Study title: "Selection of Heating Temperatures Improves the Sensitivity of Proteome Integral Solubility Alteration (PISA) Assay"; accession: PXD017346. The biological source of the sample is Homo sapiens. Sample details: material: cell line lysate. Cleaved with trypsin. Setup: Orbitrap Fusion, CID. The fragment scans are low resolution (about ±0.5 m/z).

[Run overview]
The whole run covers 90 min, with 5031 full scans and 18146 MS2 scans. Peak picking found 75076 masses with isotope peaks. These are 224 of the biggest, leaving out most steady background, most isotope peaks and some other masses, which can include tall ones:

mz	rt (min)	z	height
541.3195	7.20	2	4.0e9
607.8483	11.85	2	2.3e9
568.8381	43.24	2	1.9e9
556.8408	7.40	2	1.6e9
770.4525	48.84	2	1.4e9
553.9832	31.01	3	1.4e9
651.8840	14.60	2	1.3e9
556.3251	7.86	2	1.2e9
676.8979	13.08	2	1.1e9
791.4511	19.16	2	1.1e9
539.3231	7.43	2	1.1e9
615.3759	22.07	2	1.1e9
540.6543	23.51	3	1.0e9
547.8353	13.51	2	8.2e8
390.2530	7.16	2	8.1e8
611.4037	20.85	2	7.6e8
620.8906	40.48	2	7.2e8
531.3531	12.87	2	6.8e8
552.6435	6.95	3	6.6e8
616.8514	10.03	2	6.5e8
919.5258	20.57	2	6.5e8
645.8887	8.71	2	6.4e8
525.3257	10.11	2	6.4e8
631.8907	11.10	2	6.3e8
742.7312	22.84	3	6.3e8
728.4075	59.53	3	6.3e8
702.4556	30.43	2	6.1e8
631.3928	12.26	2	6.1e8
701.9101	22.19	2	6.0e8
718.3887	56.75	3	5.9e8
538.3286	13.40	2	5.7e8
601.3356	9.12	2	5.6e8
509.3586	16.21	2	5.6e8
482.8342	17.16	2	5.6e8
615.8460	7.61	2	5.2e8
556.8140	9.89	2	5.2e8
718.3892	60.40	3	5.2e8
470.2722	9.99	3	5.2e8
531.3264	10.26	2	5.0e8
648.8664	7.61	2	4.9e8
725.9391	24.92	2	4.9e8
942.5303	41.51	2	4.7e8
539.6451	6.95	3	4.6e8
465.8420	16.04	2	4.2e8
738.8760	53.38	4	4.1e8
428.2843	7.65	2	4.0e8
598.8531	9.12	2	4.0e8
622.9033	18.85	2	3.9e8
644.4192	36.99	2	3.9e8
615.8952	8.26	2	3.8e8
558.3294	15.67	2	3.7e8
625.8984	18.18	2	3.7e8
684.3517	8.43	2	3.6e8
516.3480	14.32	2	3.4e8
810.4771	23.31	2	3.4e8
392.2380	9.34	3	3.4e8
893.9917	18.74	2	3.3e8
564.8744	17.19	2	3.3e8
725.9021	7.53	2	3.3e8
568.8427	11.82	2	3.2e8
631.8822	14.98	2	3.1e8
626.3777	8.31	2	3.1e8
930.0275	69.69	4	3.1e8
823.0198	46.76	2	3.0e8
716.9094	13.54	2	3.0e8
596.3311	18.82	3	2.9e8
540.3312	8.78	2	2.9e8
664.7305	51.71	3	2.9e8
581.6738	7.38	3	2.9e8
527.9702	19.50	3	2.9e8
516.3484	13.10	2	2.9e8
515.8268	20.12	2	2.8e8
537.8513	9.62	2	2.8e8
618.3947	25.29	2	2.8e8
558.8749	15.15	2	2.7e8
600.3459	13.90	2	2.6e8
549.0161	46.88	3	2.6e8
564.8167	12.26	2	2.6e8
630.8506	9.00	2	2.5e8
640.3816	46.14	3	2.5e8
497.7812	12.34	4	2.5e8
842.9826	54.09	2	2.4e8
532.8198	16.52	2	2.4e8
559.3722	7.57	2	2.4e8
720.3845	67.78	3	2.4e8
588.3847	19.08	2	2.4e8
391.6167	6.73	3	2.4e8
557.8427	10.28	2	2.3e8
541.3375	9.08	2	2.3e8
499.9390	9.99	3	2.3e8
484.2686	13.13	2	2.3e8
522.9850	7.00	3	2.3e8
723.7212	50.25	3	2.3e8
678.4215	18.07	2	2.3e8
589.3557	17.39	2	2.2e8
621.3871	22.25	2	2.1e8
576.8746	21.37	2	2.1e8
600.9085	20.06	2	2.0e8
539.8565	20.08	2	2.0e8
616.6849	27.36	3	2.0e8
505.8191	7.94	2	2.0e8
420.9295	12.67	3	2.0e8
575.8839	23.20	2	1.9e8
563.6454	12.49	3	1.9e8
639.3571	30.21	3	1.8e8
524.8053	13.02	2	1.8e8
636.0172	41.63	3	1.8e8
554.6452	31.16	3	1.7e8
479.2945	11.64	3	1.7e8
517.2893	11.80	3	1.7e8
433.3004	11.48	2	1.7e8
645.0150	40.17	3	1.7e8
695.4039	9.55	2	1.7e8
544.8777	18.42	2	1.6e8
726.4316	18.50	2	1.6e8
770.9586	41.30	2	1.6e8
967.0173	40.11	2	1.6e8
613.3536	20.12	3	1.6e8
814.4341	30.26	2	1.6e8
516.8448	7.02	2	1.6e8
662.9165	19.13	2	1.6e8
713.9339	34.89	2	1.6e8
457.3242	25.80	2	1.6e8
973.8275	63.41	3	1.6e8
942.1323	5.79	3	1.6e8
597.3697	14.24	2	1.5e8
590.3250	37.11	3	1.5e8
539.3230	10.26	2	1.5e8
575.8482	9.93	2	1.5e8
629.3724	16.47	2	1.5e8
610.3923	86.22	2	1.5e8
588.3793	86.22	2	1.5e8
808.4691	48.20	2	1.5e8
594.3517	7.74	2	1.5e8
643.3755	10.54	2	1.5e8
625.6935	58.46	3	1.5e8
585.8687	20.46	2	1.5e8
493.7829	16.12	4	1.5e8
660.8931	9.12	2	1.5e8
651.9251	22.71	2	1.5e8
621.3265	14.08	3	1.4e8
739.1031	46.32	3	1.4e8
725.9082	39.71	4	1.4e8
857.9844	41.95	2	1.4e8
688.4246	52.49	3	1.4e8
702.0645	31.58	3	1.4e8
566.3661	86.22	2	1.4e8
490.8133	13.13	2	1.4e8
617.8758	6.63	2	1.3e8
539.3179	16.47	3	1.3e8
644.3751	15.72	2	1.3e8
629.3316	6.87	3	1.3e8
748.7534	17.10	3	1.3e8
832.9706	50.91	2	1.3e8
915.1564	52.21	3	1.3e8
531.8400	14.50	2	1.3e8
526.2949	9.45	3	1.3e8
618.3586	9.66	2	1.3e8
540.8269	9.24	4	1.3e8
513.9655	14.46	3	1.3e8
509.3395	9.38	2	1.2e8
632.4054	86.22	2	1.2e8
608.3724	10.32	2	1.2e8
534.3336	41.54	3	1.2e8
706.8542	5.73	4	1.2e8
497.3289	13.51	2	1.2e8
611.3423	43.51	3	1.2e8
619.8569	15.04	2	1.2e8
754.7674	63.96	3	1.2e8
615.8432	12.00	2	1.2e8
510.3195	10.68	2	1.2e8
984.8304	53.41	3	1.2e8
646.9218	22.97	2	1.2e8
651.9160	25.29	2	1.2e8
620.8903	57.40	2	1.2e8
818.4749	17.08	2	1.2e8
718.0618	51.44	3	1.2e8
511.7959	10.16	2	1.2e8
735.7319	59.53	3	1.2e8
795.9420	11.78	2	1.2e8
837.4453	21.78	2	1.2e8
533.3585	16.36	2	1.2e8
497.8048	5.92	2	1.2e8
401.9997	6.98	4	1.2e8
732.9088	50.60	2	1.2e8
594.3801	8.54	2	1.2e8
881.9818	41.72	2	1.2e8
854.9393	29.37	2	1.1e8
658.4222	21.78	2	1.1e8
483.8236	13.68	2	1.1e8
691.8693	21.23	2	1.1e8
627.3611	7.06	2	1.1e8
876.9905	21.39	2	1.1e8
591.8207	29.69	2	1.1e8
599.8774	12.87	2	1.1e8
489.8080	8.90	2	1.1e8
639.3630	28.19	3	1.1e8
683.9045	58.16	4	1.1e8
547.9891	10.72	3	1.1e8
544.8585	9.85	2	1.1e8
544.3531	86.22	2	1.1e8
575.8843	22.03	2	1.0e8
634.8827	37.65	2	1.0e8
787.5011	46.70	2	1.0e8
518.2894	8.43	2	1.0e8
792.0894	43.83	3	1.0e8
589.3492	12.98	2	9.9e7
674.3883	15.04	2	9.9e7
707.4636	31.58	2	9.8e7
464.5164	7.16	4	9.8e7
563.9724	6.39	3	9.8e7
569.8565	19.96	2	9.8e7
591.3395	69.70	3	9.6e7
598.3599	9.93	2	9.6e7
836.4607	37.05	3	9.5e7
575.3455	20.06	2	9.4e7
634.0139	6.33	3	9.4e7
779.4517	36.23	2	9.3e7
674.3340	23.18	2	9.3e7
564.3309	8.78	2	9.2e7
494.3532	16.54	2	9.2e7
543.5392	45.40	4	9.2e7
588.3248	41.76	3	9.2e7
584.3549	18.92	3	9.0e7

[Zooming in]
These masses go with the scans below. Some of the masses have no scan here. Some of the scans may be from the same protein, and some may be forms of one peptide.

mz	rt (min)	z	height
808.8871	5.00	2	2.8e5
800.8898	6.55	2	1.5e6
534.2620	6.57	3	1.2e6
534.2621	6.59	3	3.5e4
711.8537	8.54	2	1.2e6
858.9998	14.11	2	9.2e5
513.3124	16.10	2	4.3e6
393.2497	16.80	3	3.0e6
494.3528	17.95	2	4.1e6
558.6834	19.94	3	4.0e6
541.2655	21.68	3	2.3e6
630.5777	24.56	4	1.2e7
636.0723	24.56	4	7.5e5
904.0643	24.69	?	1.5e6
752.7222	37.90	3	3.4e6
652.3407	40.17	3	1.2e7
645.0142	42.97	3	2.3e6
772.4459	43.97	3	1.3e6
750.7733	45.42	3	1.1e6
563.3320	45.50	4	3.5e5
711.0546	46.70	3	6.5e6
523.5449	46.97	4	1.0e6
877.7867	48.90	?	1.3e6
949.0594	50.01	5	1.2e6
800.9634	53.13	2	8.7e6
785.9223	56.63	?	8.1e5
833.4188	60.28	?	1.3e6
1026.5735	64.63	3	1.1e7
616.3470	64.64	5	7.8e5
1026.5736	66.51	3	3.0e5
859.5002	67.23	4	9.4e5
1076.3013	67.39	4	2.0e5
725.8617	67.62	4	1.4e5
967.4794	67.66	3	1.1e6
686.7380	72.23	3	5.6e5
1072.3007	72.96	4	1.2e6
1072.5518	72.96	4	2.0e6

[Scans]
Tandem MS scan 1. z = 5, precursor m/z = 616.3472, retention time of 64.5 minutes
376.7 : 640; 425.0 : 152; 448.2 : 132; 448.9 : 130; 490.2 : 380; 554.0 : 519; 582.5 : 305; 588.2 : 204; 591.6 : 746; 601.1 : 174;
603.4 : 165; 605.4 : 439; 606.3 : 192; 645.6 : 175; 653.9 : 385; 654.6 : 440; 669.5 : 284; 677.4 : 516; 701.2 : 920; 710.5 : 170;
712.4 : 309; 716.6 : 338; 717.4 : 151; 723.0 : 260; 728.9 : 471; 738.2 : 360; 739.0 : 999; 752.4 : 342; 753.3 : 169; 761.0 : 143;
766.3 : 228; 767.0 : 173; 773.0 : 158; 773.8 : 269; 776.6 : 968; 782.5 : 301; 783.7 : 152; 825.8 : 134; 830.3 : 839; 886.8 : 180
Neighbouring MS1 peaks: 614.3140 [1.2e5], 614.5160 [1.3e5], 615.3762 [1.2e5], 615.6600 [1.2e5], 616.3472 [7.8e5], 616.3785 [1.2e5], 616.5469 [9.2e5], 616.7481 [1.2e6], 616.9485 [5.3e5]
Interpretation: [TMT6plex]-PNLDLLEQQHQLIQEALIFDNK[TMT6plex] (confidence 90%)
Protein: Alpha-actinin-4 (ACTN4, O43707)
Assigned peaks:
490.2: y2
605.4: y3
606.3: y3 iso1
653.9: y9++
669.5: b4
710.5: y10++
752.4: y4
753.3: y4 iso1
767.0: y11++
773.8: b11++
782.5: b5
783.7: b5 iso1
886.8: b13++

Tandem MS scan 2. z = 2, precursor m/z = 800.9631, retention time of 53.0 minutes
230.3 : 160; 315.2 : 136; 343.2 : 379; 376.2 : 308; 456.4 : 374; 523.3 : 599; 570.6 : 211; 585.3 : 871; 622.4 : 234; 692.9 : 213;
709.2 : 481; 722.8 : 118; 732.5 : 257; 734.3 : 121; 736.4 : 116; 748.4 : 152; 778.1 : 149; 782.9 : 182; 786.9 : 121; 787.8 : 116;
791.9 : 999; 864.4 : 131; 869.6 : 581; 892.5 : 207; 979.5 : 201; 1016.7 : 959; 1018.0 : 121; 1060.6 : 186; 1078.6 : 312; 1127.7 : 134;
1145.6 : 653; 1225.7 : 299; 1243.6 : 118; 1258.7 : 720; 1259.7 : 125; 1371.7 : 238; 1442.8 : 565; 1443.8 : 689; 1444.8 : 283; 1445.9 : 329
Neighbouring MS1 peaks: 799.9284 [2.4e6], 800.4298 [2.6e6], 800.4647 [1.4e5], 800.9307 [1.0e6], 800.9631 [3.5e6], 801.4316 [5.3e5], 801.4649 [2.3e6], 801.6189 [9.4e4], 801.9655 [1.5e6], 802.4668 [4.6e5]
Interpretation: [TMT6plex]-LLEFC[Carbamidomethyl]SVFK[TMT6plex] (confidence 99%)
Protein: Cyclin-H (CCNH, P51946)
Assigned peaks:
315.2: a1
343.2: b1
376.2: y1
456.4: b2
523.3: y2
585.3: b3
622.4: y3
732.5: b4
791.9: prec-H2O++
869.6: y5
892.5: b5
979.5: b6
1016.7: y6
1060.6: b7-H2O
1078.6: b7
1127.7: y7-H2O
1145.6: y7
1225.7: b8
1258.7: y8
1259.7: y8 iso1

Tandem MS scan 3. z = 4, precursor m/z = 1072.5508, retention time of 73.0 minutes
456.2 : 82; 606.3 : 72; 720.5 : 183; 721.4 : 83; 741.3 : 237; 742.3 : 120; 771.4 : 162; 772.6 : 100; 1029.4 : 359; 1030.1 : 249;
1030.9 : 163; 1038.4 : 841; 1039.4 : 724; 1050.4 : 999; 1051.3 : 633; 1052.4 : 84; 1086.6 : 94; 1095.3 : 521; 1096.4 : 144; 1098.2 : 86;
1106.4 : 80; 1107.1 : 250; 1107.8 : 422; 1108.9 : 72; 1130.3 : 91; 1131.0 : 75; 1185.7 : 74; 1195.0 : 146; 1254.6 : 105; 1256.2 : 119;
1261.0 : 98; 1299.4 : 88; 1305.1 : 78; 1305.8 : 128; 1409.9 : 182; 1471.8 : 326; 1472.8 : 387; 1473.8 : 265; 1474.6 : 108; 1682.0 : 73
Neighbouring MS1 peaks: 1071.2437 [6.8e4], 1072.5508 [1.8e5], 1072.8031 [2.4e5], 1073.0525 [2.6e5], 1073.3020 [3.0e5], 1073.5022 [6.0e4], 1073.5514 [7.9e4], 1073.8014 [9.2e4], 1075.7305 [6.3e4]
Interpretation: [TMT6plex]-IISLDPSDC[Carbamidomethyl]LQPLSMQALPAQPESLC[Carbamidomethyl]IVEMGGTEK[TMT6plex] selected as M+1 (confidence 35%); or [TMT6plex]-IISLDPSDC[Carbamidomethyl]LQPLSMQ[Deamidated]ALPAQPESLC[Carbamidomethyl]IVEMGGTEK[TMT6plex] (confidence 10%); or [TMT6plex]-IISLDPSDC[Carbamidomethyl]LQ[Deamidated]PLSMQALPAQPESLC[Carbamidomethyl]IVEMGGTEK[TMT6plex] (confidence 5%)
Protein: Splicing factor 3B subunit 3 (SF3B3, Q15393), if the peptide is right
Assigned peaks (top candidate):
456.2: b2
606.3: y3
720.5: y5
721.4: y5 iso1
771.4: b5
772.6: b5 iso1
1038.4: y17++
1050.4: b17++
1106.4: b18++
1130.3: y19++
1254.6: b21++
1471.8: b11

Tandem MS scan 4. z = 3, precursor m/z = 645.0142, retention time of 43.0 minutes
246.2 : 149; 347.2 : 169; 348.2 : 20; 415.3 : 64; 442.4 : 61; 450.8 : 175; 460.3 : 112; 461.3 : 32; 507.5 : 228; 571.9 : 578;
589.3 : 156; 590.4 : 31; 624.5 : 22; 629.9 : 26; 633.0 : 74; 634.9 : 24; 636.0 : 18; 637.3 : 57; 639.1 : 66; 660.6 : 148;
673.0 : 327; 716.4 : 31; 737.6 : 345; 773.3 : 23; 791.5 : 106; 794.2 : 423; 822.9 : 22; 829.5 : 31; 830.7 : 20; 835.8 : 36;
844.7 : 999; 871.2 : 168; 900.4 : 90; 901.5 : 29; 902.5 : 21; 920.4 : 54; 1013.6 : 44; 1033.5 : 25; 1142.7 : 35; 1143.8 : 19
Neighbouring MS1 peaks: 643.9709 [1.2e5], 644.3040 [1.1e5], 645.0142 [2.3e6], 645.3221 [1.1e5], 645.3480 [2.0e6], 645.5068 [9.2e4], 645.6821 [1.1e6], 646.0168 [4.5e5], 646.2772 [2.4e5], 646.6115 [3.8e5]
Interpretation: [TMT6plex]-TQEQLALEMAELTAR (confidence 99%)
Protein: Moesin (MSN, P26038)
Assigned peaks:
246.2: y2
347.2: y3
450.8: b6++
460.3: y4
461.3: y4 iso1
507.5: b7++
571.9: b8++
589.3: y5
590.4: y5 iso1
637.3: b9++
639.1: prec-H2O+++
673.0: b10++
716.4: b4
737.6: b11++
791.5: y7
794.2: b12++
829.5: b5
830.7: b5 iso1
844.7: b13++
871.2: b14-H2O++
900.4: b6
901.5: b6 iso1
920.4: y8
1013.6: b7
1033.5: y9
1142.7: b8
1143.8: b8 iso1

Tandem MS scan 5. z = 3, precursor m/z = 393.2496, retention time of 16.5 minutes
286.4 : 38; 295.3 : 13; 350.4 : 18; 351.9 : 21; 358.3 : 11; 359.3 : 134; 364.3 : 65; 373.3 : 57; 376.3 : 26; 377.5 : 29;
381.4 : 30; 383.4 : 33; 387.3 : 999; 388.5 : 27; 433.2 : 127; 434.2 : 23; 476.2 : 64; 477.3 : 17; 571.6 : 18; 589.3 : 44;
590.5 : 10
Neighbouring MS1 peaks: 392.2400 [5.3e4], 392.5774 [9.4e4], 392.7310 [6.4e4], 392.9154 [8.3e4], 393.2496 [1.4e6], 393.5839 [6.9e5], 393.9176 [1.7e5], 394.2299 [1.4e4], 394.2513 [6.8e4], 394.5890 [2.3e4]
Interpretation: [TMT6plex]-FVLSS[Dehydrated]GK[TMT6plex] (confidence 45%); or [TMT6plex]-FVLS[Dehydrated]SGK[TMT6plex] (confidence 45%)
Protein: Calreticulin (CALR, P27797)
Assigned peaks (top candidate):
351.9: y5++
359.3: y1-NH3
364.3: b5-H2O++
373.3: b5++
376.3: y1
387.3: prec-H2O+++
433.2: y2
434.2: y2 iso1
476.2: b2
477.3: b2 iso1

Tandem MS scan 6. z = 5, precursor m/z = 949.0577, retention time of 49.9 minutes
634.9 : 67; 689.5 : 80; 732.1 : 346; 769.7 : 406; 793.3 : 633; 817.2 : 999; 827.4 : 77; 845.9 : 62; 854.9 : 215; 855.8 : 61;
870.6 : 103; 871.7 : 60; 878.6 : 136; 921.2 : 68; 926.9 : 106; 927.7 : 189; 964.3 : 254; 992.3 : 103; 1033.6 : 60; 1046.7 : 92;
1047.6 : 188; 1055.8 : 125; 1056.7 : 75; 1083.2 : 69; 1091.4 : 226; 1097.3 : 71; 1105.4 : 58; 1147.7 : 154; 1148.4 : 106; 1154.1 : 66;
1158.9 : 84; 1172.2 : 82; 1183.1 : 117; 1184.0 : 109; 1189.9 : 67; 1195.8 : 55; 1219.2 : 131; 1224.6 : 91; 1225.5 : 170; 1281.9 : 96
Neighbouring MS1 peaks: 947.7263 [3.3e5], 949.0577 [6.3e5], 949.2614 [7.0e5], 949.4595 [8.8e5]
Interpretation: [TMT6plex]-HEAFESDLAAHQDRVEQIAAIAQELNELDYYDSHNVNTR (confidence 90%)
Protein: Alpha-actinin-4 (ACTN4, O43707)
Assigned peaks:
634.9: y10++
793.3: b19+++
817.2: b20+++
827.4: y7
870.6: y14++
926.9: y15++
1097.3: b17++
1105.4: y9
1147.7: y19++
1183.1: y20++
1224.6: b20++

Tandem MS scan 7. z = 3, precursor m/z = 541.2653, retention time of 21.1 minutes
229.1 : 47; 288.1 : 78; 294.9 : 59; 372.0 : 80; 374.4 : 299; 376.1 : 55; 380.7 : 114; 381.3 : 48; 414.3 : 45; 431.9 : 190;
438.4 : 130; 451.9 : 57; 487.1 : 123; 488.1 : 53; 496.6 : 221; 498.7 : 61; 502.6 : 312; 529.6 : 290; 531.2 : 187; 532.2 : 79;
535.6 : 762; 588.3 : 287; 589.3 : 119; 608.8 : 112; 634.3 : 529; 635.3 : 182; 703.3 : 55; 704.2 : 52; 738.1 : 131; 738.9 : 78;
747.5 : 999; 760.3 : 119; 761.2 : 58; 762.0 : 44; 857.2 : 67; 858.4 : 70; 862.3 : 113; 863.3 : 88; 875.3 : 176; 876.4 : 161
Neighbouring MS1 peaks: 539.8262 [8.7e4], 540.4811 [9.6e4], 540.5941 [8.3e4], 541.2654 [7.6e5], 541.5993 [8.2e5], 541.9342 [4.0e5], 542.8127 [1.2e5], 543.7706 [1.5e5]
Interpretation: [TMT6plex]-EQFLDGDGWT[Dehydrated]SR (confidence 45%); or [TMT6plex]-EQFLDGDGWTS[Dehydrated]R (confidence 35%); or [TMT6plex]-EQFLDGD[Dehydrated]GWTSR (confidence 5%)
Protein: Calreticulin (CALR, P27797)
Assigned peaks (top candidate):
374.4: b4++
380.7: y7++
431.9: b5++
438.4: y8++
487.1: b2
488.1: b2 iso1
531.2: y4
532.2: y4 iso1
535.6: prec-H2O+++
588.3: y5
589.3: y5 iso1
634.3: b3
635.3: b3 iso1
703.3: y6
747.5: b4
760.3: y7
761.2: y7 iso1
857.2: y8-H2O
858.4: y8-NH3
862.3: b5
875.3: y8

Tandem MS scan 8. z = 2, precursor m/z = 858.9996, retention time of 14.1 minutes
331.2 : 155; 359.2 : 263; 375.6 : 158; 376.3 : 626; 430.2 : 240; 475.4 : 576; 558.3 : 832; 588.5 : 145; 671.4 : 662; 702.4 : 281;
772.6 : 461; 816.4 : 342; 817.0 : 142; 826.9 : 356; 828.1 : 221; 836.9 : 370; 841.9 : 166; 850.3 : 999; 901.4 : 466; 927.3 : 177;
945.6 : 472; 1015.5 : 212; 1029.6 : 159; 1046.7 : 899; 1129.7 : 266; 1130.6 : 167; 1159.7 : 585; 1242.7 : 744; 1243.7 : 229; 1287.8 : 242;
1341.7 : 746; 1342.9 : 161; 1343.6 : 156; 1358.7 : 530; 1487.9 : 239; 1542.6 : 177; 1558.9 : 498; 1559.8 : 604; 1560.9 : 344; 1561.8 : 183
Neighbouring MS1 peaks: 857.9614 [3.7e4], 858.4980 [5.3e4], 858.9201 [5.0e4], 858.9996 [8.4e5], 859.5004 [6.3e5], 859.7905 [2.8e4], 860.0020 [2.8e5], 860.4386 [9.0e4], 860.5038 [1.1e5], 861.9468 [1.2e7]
Interpretation: [TMT6plex]-EAQLTENNIVK[TMT6plex] (confidence 99%)
Protein: Prefoldin subunit 6 (PFDN6, O15212)
Assigned peaks:
331.2: a1
359.2: b1
376.3: y1
430.2: b2
475.4: y2
558.3: b3
588.5: y3
671.4: b4
702.4: y4
816.4: y5
850.3: prec-H2O++
901.4: b6
945.6: y6
1015.5: b7
1029.6: y7-NH3
1046.7: y7
1129.7: b8
1130.6: b8 iso1
1159.7: y8
1242.7: b9
1243.7: b9 iso1
1287.8: y9
1341.7: b10
1342.9: b10 iso1
1358.7: y10

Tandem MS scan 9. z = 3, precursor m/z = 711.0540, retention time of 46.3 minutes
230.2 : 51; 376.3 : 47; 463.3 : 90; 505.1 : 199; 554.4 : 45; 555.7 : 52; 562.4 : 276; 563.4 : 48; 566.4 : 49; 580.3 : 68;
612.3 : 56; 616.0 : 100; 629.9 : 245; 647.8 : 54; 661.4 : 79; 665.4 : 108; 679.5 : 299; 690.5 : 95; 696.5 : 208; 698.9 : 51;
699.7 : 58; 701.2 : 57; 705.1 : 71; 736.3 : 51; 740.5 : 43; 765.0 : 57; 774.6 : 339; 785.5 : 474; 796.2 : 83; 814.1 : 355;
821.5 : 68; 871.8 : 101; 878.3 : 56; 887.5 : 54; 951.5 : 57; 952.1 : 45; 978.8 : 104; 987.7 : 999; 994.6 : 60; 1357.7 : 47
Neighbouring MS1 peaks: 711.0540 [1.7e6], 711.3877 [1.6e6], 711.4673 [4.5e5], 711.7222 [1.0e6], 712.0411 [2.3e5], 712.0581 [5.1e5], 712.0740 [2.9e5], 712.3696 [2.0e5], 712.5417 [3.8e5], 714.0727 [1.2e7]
Interpretation: [TMT6plex]-C[Carbamidomethyl]DFTGTLIVVPDVSK[TMT6plex] with a sodium ion in place of a proton (+21.982 Da) (unlocalised) (confidence 90%)
Protein: DNA replication licensing factor MCM6 (MCM6, Q14566)
Assigned peaks:
376.3: y1
463.3: y2
505.1: b2
554.4: y8++
562.4: y3
563.4: y3 iso1
661.4: y10++
705.1: prec-H2O+++
740.5: y12++
785.5: b12++
814.1: y13++
871.8: y14++
994.6: y7

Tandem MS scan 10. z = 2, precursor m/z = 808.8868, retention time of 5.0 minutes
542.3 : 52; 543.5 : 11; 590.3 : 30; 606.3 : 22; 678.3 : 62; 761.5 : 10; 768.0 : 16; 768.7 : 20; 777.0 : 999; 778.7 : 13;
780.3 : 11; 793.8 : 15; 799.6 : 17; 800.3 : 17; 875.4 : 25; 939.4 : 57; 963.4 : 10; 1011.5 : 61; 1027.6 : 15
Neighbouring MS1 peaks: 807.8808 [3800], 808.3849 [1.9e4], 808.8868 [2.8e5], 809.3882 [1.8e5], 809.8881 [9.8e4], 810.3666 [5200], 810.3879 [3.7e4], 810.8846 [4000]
Interpretation: [TMT6plex]-M[Oxidation]NDSMDTSNK[TMT6plex] (confidence 70%); or [TMT6plex]-MNDSM[Oxidation]DTSNK[TMT6plex] (confidence 20%)
Protein: Retinoblastoma-associated protein (RB1, P06400)
Assigned peaks (top candidate):
606.3: b3
678.3: y4
939.4: b6
1011.5: y7

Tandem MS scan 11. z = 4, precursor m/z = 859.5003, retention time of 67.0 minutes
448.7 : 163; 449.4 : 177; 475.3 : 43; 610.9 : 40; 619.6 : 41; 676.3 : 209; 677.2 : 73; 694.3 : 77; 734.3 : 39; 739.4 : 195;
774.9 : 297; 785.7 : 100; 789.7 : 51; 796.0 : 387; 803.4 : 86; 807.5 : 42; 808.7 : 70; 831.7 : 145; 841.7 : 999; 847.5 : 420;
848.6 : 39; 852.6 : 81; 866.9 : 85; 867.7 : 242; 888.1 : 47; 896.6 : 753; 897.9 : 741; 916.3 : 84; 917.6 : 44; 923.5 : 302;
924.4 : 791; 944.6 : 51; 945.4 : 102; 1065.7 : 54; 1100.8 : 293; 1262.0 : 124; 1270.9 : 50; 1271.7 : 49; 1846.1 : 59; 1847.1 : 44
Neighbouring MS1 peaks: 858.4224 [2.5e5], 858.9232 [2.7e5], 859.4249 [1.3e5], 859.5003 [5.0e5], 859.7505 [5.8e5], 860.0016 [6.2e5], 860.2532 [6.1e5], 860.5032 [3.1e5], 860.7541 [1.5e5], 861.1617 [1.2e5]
Interpretation: [TMT6plex]-GPPPSGIATLVSGIAGGAIPGQAPGSVPGPGLVK[TMT6plex] (confidence 60%)
Protein: Isoform 3 of Dynactin subunit 1 (DCTN1, Q14203-3), if the peptide is right
Assigned peaks:
448.7: y7++
475.3: y2
774.9: b15++
803.4: b16++
807.5: a7
831.7: b17++
866.9: b18++
896.6: y7
916.3: y18++
923.5: b19++
944.6: y19++
1846.1: b19
1847.1: b19 iso1

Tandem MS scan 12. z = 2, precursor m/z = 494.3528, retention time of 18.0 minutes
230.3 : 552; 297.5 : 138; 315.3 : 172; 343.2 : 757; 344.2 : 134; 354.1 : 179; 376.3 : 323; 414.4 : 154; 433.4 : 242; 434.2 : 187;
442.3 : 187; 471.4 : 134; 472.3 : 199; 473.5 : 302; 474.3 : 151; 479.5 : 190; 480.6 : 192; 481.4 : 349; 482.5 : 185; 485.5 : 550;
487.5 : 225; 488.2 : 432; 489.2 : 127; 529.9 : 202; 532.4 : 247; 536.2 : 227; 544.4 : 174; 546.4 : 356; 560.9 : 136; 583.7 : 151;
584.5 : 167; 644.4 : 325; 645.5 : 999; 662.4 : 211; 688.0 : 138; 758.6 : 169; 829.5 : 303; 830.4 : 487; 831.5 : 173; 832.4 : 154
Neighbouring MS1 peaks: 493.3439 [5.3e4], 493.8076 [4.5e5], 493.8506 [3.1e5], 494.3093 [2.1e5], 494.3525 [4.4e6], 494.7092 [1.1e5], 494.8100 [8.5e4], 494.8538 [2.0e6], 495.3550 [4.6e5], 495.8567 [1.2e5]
Interpretation: not identified

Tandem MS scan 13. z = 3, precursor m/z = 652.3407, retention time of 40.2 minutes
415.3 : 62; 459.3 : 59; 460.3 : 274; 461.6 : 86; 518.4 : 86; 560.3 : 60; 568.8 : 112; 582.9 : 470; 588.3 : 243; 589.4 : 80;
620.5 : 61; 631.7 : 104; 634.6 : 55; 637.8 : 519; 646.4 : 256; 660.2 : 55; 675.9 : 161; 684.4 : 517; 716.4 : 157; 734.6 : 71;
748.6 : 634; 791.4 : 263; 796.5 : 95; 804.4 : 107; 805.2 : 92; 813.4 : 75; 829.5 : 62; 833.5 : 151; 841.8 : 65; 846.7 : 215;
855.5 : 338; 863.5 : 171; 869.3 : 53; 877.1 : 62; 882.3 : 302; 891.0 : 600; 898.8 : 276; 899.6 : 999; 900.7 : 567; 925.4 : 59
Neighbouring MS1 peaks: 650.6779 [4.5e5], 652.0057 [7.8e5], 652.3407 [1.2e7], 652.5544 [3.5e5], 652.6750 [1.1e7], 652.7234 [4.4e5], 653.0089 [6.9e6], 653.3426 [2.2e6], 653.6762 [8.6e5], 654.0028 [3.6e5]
Against scan 4, this peptide measures about 21.98 Da heavier. Recurring here: that scan's b4, b5, y4 and y7. Shifted by that mass, divided by the ion's charge: that scan's b8++ to 582.9, b11++ to 748.6, b13++ to 855.5.
Interpretation: [TMT6plex]-TQEQLALEMAELTAR with a sodium ion in place of a proton (+21.982 Da); the site is not settled (confidence 90%)
Protein: Moesin (MSN, P26038)
Assigned peaks:
459.3: b2
460.3: y4
560.3: a3
582.9: b8++
588.3: b3
620.5: y11++
646.4: prec-H2O+++
660.2: y6
716.4: b4
748.6: b11++
791.4: y7
829.5: b5
855.5: b13++
891.0: b14++
925.4: y8-NH3

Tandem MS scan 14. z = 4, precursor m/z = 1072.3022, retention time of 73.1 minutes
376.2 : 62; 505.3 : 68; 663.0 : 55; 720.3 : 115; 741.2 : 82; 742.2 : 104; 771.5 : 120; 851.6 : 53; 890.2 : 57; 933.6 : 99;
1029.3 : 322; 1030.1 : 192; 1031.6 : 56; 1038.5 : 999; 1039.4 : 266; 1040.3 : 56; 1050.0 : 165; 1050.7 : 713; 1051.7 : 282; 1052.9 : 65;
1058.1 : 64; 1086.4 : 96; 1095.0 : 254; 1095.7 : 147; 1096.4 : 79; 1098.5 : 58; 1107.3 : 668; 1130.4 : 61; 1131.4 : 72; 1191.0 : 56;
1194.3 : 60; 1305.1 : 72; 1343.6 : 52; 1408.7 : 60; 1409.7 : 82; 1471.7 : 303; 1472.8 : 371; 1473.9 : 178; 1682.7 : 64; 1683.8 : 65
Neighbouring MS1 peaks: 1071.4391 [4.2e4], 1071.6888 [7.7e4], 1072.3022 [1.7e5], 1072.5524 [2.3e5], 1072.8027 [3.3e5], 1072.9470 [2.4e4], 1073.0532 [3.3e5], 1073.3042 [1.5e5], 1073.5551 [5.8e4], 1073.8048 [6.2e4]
Interpretation: [TMT6plex]-IISLDPSDC[Carbamidomethyl]LQPLSMQALPAQPESLC[Carbamidomethyl]IVEMGGTEK[TMT6plex] (confidence 90%)
Protein: Splicing factor 3B subunit 3 (SF3B3, Q15393)
Assigned peaks:
376.2: y1
505.3: y2
720.3: y5
771.5: b5
890.2: y14++
1029.3: y17-H2O++ or y17-NH3++
1038.5: y17++
1050.0: b17++
1086.4: y18-NH3++
1095.0: y18++
1130.4: y19++
1191.0: b20++
1194.3: y20++
1343.6: b10
1471.7: b11

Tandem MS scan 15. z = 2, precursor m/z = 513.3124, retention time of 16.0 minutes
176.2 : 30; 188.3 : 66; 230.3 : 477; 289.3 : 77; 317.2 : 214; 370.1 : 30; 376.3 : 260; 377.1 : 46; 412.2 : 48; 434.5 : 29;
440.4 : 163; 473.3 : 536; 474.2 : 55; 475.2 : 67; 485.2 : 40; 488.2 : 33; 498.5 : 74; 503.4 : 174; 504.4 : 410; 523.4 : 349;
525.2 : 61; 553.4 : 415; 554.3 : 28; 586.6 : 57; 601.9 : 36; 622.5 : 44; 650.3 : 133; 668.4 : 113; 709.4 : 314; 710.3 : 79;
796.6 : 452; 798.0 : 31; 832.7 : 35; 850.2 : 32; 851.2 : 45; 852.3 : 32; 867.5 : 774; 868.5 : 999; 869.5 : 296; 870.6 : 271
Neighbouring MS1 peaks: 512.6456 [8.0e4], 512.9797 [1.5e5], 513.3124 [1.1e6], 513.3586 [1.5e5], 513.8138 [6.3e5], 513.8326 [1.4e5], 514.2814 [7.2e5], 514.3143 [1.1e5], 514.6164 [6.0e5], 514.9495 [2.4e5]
Interpretation: [TMT6plex]-SRLAGHR (confidence 85%)
Protein: Zinc finger protein 841 (ZNF841, Q6ZN19)
Assigned peaks:
289.3: a1
317.2: b1
440.4: y4
473.3: b2
474.2: b2 iso1
504.4: prec-H2O++
553.4: y5
554.3: y5 iso1
586.6: b3
709.4: y6
710.3: y6 iso1

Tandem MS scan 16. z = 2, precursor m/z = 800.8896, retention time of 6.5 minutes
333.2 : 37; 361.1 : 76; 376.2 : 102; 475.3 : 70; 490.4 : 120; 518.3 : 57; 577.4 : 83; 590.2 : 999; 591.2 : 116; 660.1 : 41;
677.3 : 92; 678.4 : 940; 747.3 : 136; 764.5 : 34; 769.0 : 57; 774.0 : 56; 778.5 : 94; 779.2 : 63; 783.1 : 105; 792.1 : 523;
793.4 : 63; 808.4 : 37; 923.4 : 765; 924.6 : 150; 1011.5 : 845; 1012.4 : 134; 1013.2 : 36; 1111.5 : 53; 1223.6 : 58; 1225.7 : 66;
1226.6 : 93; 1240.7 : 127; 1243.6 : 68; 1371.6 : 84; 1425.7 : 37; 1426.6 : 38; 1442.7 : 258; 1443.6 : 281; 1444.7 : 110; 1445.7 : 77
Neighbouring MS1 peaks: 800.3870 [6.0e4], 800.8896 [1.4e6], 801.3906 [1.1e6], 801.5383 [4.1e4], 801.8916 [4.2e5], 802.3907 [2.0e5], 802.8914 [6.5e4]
Interpretation: [TMT6plex]-MNDSMDTSNK[TMT6plex] (confidence 99%)
Protein: Retinoblastoma-associated protein (RB1, P06400)
Assigned peaks:
333.2: a1
361.1: b1
376.2: y1
475.3: b2
490.4: y2
577.4: y3
590.2: b3
591.2: b3 iso1
677.3: b4
678.4: y4
792.1: prec-H2O++
808.4: b5
923.4: b6
1011.5: y7
1012.4: y7 iso1
1111.5: b8
1223.6: y9-NH3
1225.7: b9
1240.7: y9

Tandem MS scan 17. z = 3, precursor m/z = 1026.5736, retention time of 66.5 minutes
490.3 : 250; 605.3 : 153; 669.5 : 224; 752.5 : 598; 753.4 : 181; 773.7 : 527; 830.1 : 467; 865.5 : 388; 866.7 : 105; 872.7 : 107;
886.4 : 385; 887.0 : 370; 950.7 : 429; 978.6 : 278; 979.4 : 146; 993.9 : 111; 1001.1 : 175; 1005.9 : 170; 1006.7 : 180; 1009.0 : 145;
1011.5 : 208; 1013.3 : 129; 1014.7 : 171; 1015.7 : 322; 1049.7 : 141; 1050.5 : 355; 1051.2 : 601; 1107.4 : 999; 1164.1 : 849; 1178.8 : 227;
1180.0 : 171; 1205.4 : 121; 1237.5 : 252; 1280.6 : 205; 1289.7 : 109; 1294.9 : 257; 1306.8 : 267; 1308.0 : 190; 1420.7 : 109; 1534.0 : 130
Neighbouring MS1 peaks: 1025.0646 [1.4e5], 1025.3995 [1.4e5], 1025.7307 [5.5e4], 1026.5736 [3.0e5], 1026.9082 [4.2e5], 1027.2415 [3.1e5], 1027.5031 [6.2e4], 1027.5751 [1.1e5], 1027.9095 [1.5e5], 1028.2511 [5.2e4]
The same neutral mass as scan 1, in a different charge state, but 2 min later. The peaks in common include that scan's b4, b11++, b13++, y3 and y4.
Interpretation: [TMT6plex]-PNLDLLEQQHQLIQEALIFDNK[TMT6plex] (confidence 99%)
Protein: Alpha-actinin-4 (ACTN4, O43707)
Assigned peaks:
490.3: y2 or y6++
605.3: y3
669.5: b4
752.5: y4
753.4: y4 iso1
773.7: b11++
830.1: b12++
865.5: y5
866.7: y5 iso1
886.4: b13++
950.7: b14++
978.6: y6
1049.7: y7
1050.5: b16++
1107.4: b17++
1164.1: b18++
1178.8: y8
1180.0: y8 iso1
1205.4: y18++
1237.5: b19++
1280.6: b9
1289.7: y9-NH3
1294.9: b20++
1306.8: y9

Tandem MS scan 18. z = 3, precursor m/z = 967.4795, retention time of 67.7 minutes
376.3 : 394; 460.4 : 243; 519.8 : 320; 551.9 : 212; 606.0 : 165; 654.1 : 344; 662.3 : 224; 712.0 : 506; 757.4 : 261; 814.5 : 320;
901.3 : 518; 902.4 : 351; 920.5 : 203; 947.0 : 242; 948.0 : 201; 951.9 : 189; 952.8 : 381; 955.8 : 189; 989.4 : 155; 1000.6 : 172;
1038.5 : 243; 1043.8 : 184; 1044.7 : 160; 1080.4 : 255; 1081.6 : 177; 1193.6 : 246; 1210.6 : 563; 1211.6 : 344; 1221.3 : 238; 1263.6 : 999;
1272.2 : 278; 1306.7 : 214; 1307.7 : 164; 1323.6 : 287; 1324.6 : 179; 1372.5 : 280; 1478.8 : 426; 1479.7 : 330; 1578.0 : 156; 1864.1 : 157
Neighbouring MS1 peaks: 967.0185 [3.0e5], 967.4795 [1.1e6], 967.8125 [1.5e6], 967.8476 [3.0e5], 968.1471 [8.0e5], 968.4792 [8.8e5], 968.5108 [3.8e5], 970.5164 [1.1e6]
Interpretation: [TMT6plex]-ETPSLYC[Carbamidomethyl]LLGDVLGDHSC[Carbamidomethyl]YDK[TMT6plex] (confidence 99%)
Protein: Tetratricopeptide repeat protein 27 (TTC27, Q6P3X3)
Assigned peaks:
376.3: y1
460.4: b2
519.8: y6++
606.0: y8++
654.1: y3 or b9++
662.3: y9++
712.0: y10++
757.4: b5
814.5: y4
901.3: y5
902.4: y5 iso1
920.5: b6
1000.6: b16++
1038.5: y6
1043.8: b17++
1080.4: b7
1081.6: b7 iso1
1193.6: b8
1210.6: y8
1211.6: y8 iso1
1221.3: y19++
1263.6: b20++
1306.7: b9
1307.7: b9 iso1
1323.6: y9
1324.6: y9 iso1
1478.8: b11
1479.7: b11 iso1
1578.0: b12

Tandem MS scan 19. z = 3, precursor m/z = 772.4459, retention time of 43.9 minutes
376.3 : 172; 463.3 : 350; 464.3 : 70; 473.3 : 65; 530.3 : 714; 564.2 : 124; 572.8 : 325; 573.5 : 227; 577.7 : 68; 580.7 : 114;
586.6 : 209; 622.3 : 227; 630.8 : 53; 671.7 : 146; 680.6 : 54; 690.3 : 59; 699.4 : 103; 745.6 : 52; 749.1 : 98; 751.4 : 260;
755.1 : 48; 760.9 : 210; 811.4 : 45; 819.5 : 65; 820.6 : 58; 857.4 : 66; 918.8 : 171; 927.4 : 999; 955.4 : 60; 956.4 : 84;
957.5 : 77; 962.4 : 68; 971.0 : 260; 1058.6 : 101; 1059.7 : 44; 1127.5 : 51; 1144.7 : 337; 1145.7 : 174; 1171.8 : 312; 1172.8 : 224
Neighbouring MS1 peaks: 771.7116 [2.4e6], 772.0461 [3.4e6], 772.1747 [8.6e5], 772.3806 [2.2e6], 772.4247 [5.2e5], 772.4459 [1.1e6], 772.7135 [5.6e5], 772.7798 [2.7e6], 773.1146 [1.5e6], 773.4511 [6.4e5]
Interpretation: [TMT6plex]-SLGLVTSNGLPEVENLSK[TMT6plex] (confidence 90%)
Protein: Retinoblastoma-associated protein (RB1, P06400)
Assigned peaks:
376.3: y1
463.3: y2
464.3: y2 iso1
530.3: b9++
572.8: y8++
586.6: b10++
699.4: b5 or b12++
749.1: b13++
819.5: y5
927.4: b16++
971.0: b17++
1058.6: b9
1059.7: b9 iso1
1127.5: y8-NH3
1144.7: y8
1145.7: y8 iso1
1171.8: b10
1172.8: b10 iso1

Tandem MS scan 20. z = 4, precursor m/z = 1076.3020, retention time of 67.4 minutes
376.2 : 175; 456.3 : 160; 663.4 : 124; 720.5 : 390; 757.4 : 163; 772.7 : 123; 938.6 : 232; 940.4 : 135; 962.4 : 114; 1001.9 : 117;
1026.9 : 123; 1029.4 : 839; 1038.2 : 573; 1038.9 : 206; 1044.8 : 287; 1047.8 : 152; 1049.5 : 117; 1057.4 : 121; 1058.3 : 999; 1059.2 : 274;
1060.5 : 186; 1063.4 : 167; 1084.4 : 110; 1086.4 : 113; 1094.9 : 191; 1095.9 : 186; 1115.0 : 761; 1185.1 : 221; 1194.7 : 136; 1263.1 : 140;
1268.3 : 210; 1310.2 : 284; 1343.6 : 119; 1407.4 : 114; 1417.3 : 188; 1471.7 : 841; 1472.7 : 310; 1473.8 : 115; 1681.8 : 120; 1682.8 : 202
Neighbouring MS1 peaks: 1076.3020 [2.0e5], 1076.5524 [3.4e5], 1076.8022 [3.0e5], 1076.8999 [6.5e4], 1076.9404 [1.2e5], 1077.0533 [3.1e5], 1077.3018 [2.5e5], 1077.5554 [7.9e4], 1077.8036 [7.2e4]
Compared with scan 14, the neutral mass is about 16.00 Da heavier. Recurring here: scan 14's b10, b11, y1, y5, y17++ and y18++. Shifted by that mass, divided by the ion's charge: scan 14's b17++ to 1058.3.
Interpretation: [TMT6plex]-IISLDPSDC[Carbamidomethyl]LQPLSM[Oxidation]QALPAQPESLC[Carbamidomethyl]IVEMGGTEK[TMT6plex] (confidence 85%); or [TMT6plex]-IISLDPSDC[Carbamidomethyl]LQPLSMQALPAQPESLC[Carbamidomethyl]IVEM[Oxidation]GGTEK[TMT6plex] (confidence 5%)
Protein: Splicing factor 3B subunit 3 (SF3B3, Q15393)
Assigned peaks (top candidate):
376.2: y1
456.3: b2
663.4: y4
720.5: y5
962.4: y7-H2O
1029.4: y17-H2O++ or y17-NH3++
1038.2: y17++
1058.3: b17++
1094.9: y18++
1115.0: b18++
1185.1: y20-H2O++
1263.1: b21++
1343.6: b10
1407.4: y24-H2O++
1471.7: b11
1472.7: b11 iso1
1681.8: y13

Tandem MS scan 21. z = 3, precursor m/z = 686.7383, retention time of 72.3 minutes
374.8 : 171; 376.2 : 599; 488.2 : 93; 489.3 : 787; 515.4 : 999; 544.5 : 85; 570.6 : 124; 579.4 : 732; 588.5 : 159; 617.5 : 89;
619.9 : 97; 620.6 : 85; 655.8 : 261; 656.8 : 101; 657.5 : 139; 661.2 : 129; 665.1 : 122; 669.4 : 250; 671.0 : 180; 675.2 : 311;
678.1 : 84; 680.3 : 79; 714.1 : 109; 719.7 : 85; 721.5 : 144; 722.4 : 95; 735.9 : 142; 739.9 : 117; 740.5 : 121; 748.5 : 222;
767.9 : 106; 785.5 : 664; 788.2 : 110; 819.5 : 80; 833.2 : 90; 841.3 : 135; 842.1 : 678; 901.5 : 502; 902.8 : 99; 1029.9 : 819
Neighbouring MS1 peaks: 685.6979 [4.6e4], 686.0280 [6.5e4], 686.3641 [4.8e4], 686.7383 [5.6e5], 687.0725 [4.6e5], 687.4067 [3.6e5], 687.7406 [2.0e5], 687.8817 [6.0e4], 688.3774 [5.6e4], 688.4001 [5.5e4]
Interpretation: TQAFQVLLQPLAC[Carbamidomethyl]VLK[TMT6plex] (confidence 99%)
Protein: Integrator complex assembly factor BRAT1 (BRAT1, Q6PJG6)
Assigned peaks:
374.8: y4++
376.2: y1
489.3: y2
515.4: b9++
579.4: y8++
588.5: y3
620.6: b11++
655.8: b12++
675.2: b6
735.9: b13++
748.5: y4
785.5: b14++
819.5: y5
842.1: b15++
901.5: b8
1029.9: y7

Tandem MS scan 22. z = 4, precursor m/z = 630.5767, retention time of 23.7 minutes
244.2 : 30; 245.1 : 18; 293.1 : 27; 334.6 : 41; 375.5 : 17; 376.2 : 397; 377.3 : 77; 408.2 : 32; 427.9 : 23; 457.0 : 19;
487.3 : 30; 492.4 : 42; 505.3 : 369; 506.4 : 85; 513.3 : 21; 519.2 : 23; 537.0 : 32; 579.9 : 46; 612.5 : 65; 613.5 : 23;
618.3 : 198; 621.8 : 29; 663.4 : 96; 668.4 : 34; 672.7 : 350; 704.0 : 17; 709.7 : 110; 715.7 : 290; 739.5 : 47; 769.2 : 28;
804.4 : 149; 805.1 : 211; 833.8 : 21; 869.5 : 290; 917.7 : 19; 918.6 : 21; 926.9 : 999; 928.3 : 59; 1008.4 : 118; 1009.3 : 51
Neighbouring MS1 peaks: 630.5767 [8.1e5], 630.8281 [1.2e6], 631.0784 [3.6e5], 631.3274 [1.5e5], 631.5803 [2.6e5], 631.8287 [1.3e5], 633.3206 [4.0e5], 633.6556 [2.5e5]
Interpretation: [TMT6plex]-VLAVNQENEHLMEDYEK[TMT6plex] (confidence 99%)
Protein: Alpha-actinin-4 (ACTN4, O43707)
Assigned peaks:
334.6: y3++
376.2: y1
377.3: y1 iso1
487.3: y2-H2O
505.3: y2
506.4: y2 iso1
513.3: b3
612.5: b4
613.5: b4 iso1
668.4: y3
769.2: y10++
804.4: b12++
926.9: b14++
1008.4: b15++

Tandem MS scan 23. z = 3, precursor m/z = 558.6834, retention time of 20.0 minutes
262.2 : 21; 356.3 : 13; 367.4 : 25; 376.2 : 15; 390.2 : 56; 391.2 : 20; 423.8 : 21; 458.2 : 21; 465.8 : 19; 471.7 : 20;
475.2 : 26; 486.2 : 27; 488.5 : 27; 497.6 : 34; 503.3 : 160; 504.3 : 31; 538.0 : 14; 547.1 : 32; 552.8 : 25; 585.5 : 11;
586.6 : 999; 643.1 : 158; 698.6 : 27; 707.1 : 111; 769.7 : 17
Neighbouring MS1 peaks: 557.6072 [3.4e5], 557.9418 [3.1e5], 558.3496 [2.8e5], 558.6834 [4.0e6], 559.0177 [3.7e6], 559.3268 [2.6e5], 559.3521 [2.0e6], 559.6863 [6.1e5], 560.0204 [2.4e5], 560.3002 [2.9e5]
Interpretation: FNQLPVELK[TMT6plex]K[TMT6plex] (confidence 99%)
Protein: Palmitoyl-protein thioesterase ABHD10, mitochondrial (ABHD10, Q9NUJ1)
Assigned peaks:
262.2: b2
367.4: y2++
390.2: b3
391.2: b3 iso1
423.8: y3++
475.2: a4
486.2: b4-NH3
488.5: y4++
503.3: b4
504.3: b4 iso1
552.8: prec-H2O+++
586.6: y6++
643.1: y7++
707.1: y8++

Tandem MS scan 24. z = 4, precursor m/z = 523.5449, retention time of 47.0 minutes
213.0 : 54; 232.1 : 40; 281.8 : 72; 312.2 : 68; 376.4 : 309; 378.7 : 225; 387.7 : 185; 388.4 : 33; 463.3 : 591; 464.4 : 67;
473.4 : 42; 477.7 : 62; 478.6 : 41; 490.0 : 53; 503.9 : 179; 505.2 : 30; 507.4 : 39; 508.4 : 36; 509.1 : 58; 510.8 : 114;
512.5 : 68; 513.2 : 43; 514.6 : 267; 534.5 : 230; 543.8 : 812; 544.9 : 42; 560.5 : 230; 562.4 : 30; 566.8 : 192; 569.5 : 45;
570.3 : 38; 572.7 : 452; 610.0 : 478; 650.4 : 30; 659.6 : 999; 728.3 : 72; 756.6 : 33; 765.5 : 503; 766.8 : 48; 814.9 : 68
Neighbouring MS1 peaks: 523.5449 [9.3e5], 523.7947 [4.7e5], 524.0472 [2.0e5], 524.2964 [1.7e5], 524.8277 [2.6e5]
Interpretation: no peptide assigned

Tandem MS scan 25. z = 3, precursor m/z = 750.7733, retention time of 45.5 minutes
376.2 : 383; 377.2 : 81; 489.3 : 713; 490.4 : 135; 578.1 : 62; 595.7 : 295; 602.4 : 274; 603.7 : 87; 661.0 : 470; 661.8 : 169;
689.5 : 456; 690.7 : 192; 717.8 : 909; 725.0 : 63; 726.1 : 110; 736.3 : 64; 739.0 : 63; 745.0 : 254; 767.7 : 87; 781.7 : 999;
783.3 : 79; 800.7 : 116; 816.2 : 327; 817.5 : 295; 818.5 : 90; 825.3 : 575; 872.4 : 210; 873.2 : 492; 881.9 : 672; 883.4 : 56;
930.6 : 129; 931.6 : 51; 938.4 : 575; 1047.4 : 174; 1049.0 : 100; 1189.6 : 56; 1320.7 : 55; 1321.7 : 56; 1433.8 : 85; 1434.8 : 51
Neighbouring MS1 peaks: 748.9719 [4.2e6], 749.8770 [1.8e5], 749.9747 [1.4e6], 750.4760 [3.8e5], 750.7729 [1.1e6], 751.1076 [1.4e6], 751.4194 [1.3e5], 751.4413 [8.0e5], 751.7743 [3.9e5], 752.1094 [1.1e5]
Interpretation: [TMT6plex]-QARPTYATAMLQSLLK[TMT6plex] (confidence 99%)
Protein: Unconventional myosin-VI (MYO6, Q9UM54)
Assigned peaks:
376.2: y1
377.2: y1 iso1
489.3: y2
490.4: y2 iso1
595.7: b9++
602.4: y3
661.0: b10++
689.5: y4
717.8: b11++
745.0: prec-H2O+++
781.7: b12++
783.3: b5
816.2: b13-H2O++
817.5: y5
818.5: y5 iso1
825.3: b13++
872.4: b14-H2O++
881.9: b14++
930.6: y6
931.6: y6 iso1
938.4: b15++
1189.6: b9
1320.7: b10
1321.7: b10 iso1
1433.8: b11
1434.8: b11 iso1

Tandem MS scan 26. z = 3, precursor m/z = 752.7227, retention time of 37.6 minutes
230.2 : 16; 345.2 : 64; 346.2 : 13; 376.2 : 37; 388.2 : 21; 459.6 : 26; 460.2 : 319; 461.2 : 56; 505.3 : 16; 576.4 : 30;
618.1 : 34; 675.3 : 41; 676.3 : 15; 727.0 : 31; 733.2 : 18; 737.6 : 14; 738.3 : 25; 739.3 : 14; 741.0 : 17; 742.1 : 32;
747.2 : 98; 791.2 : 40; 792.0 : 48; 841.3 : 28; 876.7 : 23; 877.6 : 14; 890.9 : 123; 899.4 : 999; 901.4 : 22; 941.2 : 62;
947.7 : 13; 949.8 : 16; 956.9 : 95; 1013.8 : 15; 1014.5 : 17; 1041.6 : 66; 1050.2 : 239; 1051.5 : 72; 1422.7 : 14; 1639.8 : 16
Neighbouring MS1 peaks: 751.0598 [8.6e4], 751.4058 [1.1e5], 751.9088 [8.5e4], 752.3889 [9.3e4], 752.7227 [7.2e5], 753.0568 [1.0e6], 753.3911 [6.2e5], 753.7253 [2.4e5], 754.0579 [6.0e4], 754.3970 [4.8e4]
Interpretation: [TMT6plex]-DDPVTNLNNAFEVAEK[TMT6plex] + a sodium ion in place of a proton (+21.982 Da) (site open) (confidence 40%)
Protein: Alpha-actinin-4 (ACTN4, O43707), if the peptide is right
Assigned peaks:
345.2: b1
376.2: y1
460.2: b2
461.2: b2 iso1
505.3: y2
576.4: y3
675.3: y4
676.3: y4 iso1
791.2: b12++
876.7: b14++
890.9: y14-NH3++
899.4: y14++
941.2: b15++
956.9: y15++

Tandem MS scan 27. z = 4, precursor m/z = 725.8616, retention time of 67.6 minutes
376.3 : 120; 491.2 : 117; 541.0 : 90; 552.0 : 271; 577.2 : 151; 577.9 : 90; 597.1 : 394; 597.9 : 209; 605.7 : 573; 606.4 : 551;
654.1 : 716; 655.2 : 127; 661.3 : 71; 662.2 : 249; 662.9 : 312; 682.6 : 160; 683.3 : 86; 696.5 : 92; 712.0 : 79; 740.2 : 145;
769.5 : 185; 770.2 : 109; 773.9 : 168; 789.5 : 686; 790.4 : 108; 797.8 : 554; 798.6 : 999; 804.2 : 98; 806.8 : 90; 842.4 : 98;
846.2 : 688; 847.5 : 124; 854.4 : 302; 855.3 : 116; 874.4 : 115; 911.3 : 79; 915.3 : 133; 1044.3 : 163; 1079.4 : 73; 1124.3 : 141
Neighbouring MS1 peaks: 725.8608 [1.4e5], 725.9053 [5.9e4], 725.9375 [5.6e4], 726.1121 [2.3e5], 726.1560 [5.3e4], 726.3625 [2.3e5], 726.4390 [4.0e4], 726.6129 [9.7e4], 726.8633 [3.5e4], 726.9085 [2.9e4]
Same neutral mass as scan 18, at another charge and at about the same time. Recurring here: scan 18's y1, y8++, y9++ and y10++.
Interpretation: [TMT6plex]-ETPSLYC[Carbamidomethyl]LLGDVLGDHSC[Carbamidomethyl]YDK[TMT6plex] (confidence 99%)
Protein: Tetratricopeptide repeat protein 27 (TTC27, Q6P3X3)
Assigned peaks:
376.3: y1
491.2: y2
577.2: y7++
605.7: y8++
654.1: y3
655.2: y3 iso1
661.3: y15+++
662.2: y9++
682.6: b10++
712.0: y10++
740.2: b11++ or b5-NH3
769.5: y11++
789.5: b12++
797.8: y12++
846.2: b13++
854.4: y13++
874.4: b14++
911.3: y14++
1044.3: b17++
1124.3: b18++

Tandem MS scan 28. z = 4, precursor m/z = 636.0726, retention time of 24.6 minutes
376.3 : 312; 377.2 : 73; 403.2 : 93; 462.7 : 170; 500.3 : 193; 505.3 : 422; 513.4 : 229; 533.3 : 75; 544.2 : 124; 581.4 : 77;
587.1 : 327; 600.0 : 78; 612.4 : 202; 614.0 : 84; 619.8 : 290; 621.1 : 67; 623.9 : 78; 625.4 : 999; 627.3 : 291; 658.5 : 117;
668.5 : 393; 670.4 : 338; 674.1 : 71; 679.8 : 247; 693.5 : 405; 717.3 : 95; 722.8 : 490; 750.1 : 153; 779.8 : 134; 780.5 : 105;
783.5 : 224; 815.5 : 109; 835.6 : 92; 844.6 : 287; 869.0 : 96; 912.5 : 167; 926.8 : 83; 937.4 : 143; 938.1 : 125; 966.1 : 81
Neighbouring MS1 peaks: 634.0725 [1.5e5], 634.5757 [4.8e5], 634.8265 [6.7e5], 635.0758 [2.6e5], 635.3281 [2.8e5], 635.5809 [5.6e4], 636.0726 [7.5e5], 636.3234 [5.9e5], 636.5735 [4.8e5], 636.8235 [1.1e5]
Against scan 22, the neutral mass is about 21.98 Da heavier. The peaks in common include scan 22's b3, b4, y1, y2 and y3. Moved by the same mass, divided by the ion's charge: that scan's b12++ to 815.5, y10++ to 779.8.
Interpretation: [TMT6plex]-VLAVNQENEHLMEDYEK[TMT6plex], carrying a sodium ion in place of a proton (+21.982 Da) at an undetermined site (confidence 90%)
Protein: Alpha-actinin-4 (ACTN4, O43707)
Assigned peaks:
376.3: y1
377.2: y1 iso1
505.3: y2
513.4: b3
612.4: b4
668.5: y3
693.5: b10++
722.8: y9++
750.1: b11++
779.8: y10++
783.5: y4
815.5: b12++
835.6: y11-H2O++
844.6: y11++
912.5: y5
937.4: b14++

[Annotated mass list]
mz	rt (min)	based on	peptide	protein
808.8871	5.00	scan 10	[TMT6plex]-M[Oxidation]NDSMDTSNK[TMT6plex] (site uncertain)	RB1
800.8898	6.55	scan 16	[TMT6plex]-MNDSMDTSNK[TMT6plex]	RB1
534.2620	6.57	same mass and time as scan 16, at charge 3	[TMT6plex]-MNDSMDTSNK[TMT6plex]	RB1
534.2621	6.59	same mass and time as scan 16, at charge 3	[TMT6plex]-MNDSMDTSNK[TMT6plex]	RB1
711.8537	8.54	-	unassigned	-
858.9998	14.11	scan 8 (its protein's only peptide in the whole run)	[TMT6plex]-EAQLTENNIVK[TMT6plex]	PFDN6 (rests on one peptide)
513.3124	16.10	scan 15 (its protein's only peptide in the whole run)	[TMT6plex]-SRLAGHR	ZNF841 (rests on one peptide)
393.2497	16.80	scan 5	[TMT6plex]-FVLSS[Dehydrated]GK[TMT6plex] (site uncertain)	CALR
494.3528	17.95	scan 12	unassigned	-
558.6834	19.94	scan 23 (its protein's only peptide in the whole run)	FNQLPVELK[TMT6plex]K[TMT6plex]	ABHD10 (rests on one peptide)
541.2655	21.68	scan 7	[TMT6plex]-EQFLDGDGWT[Dehydrated]SR (site uncertain)	CALR
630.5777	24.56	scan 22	[TMT6plex]-VLAVNQENEHLMEDYEK[TMT6plex]	ACTN4
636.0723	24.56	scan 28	[TMT6plex]-VLAVNQENEHLMEDYEK[TMT6plex] with a sodium ion in place of a proton (+21.982 Da) (unlocalised)	ACTN4
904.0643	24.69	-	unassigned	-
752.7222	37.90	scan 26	[TMT6plex]-DDPVTNLNNAFEVAEK[TMT6plex] plus a sodium ion in place of a proton (+21.982 Da), site not determined (only a guess)	ACTN4, if the peptide is right
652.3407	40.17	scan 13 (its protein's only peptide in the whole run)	[TMT6plex]-TQEQLALEMAELTAR, carrying a sodium ion in place of a proton (+21.982 Da) at an undetermined site	MSN (rests on one peptide)
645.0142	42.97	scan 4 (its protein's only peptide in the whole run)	[TMT6plex]-TQEQLALEMAELTAR	MSN (rests on one peptide)
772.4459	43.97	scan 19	[TMT6plex]-SLGLVTSNGLPEVENLSK[TMT6plex]	RB1
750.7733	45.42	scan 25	[TMT6plex]-QARPTYATAMLQSLLK[TMT6plex]	MYO6
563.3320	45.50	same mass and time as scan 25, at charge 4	[TMT6plex]-QARPTYATAMLQSLLK[TMT6plex]	MYO6
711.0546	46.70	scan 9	[TMT6plex]-C[Carbamidomethyl]DFTGTLIVVPDVSK[TMT6plex], carrying a sodium ion in place of a proton (+21.982 Da) at an undetermined site	MCM6
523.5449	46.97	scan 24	unassigned	-
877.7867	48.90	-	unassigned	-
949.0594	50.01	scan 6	[TMT6plex]-HEAFESDLAAHQDRVEQIAAIAQELNELDYYDSHNVNTR	ACTN4
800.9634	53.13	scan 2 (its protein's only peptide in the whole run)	[TMT6plex]-LLEFC[Carbamidomethyl]SVFK[TMT6plex]	CCNH (rests on one peptide)
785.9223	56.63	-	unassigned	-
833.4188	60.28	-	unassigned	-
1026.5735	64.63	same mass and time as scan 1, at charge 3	[TMT6plex]-PNLDLLEQQHQLIQEALIFDNK[TMT6plex]	ACTN4
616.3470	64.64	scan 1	[TMT6plex]-PNLDLLEQQHQLIQEALIFDNK[TMT6plex]	ACTN4
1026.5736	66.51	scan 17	[TMT6plex]-PNLDLLEQQHQLIQEALIFDNK[TMT6plex]	ACTN4
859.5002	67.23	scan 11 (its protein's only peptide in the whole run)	[TMT6plex]-GPPPSGIATLVSGIAGGAIPGQAPGSVPGPGLVK[TMT6plex] (uncertain)	DCTN1, if the peptide is right (rests on one peptide)
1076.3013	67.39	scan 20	[TMT6plex]-IISLDPSDC[Carbamidomethyl]LQPLSM[Oxidation]QALPAQPESLC[Carbamidomethyl]IVEMGGTEK[TMT6plex] (site uncertain)	SF3B3
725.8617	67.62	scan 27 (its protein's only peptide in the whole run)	[TMT6plex]-ETPSLYC[Carbamidomethyl]LLGDVLGDHSC[Carbamidomethyl]YDK[TMT6plex]	TTC27 (rests on one peptide)
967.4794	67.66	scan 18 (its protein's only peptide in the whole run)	[TMT6plex]-ETPSLYC[Carbamidomethyl]LLGDVLGDHSC[Carbamidomethyl]YDK[TMT6plex]	TTC27 (rests on one peptide)
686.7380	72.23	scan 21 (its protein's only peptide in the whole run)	TQAFQVLLQPLAC[Carbamidomethyl]VLK[TMT6plex]	BRAT1 (rests on one peptide)
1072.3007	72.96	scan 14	[TMT6plex]-IISLDPSDC[Carbamidomethyl]LQPLSMQALPAQPESLC[Carbamidomethyl]IVEMGGTEK[TMT6plex]	SF3B3
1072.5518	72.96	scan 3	[TMT6plex]-IISLDPSDC[Carbamidomethyl]LQPLSMQALPAQPESLC[Carbamidomethyl]IVEMGGTEK[TMT6plex] selected as M+1 (only a guess)	SF3B3, if the peptide is right

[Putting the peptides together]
- Scans 1, 6, 17, 22 and 28: 3 peptides of Alpha-actinin-4 (ACTN4, O43707). These scans cover residues 284-300, 456-494 and 702-723 of its 911 residues. Scan 26 may belong here too.
- Scans 5 and 7: 2 peptides of Calreticulin (CALR, P27797). These scans cover residues 25-36 and 49-55 of its 417 residues.
- Scans 10, 16 and 19: 2 peptides of Retinoblastoma-associated protein (RB1, P06400). These scans cover residues 302-319 and 916-925 of its 928 residues.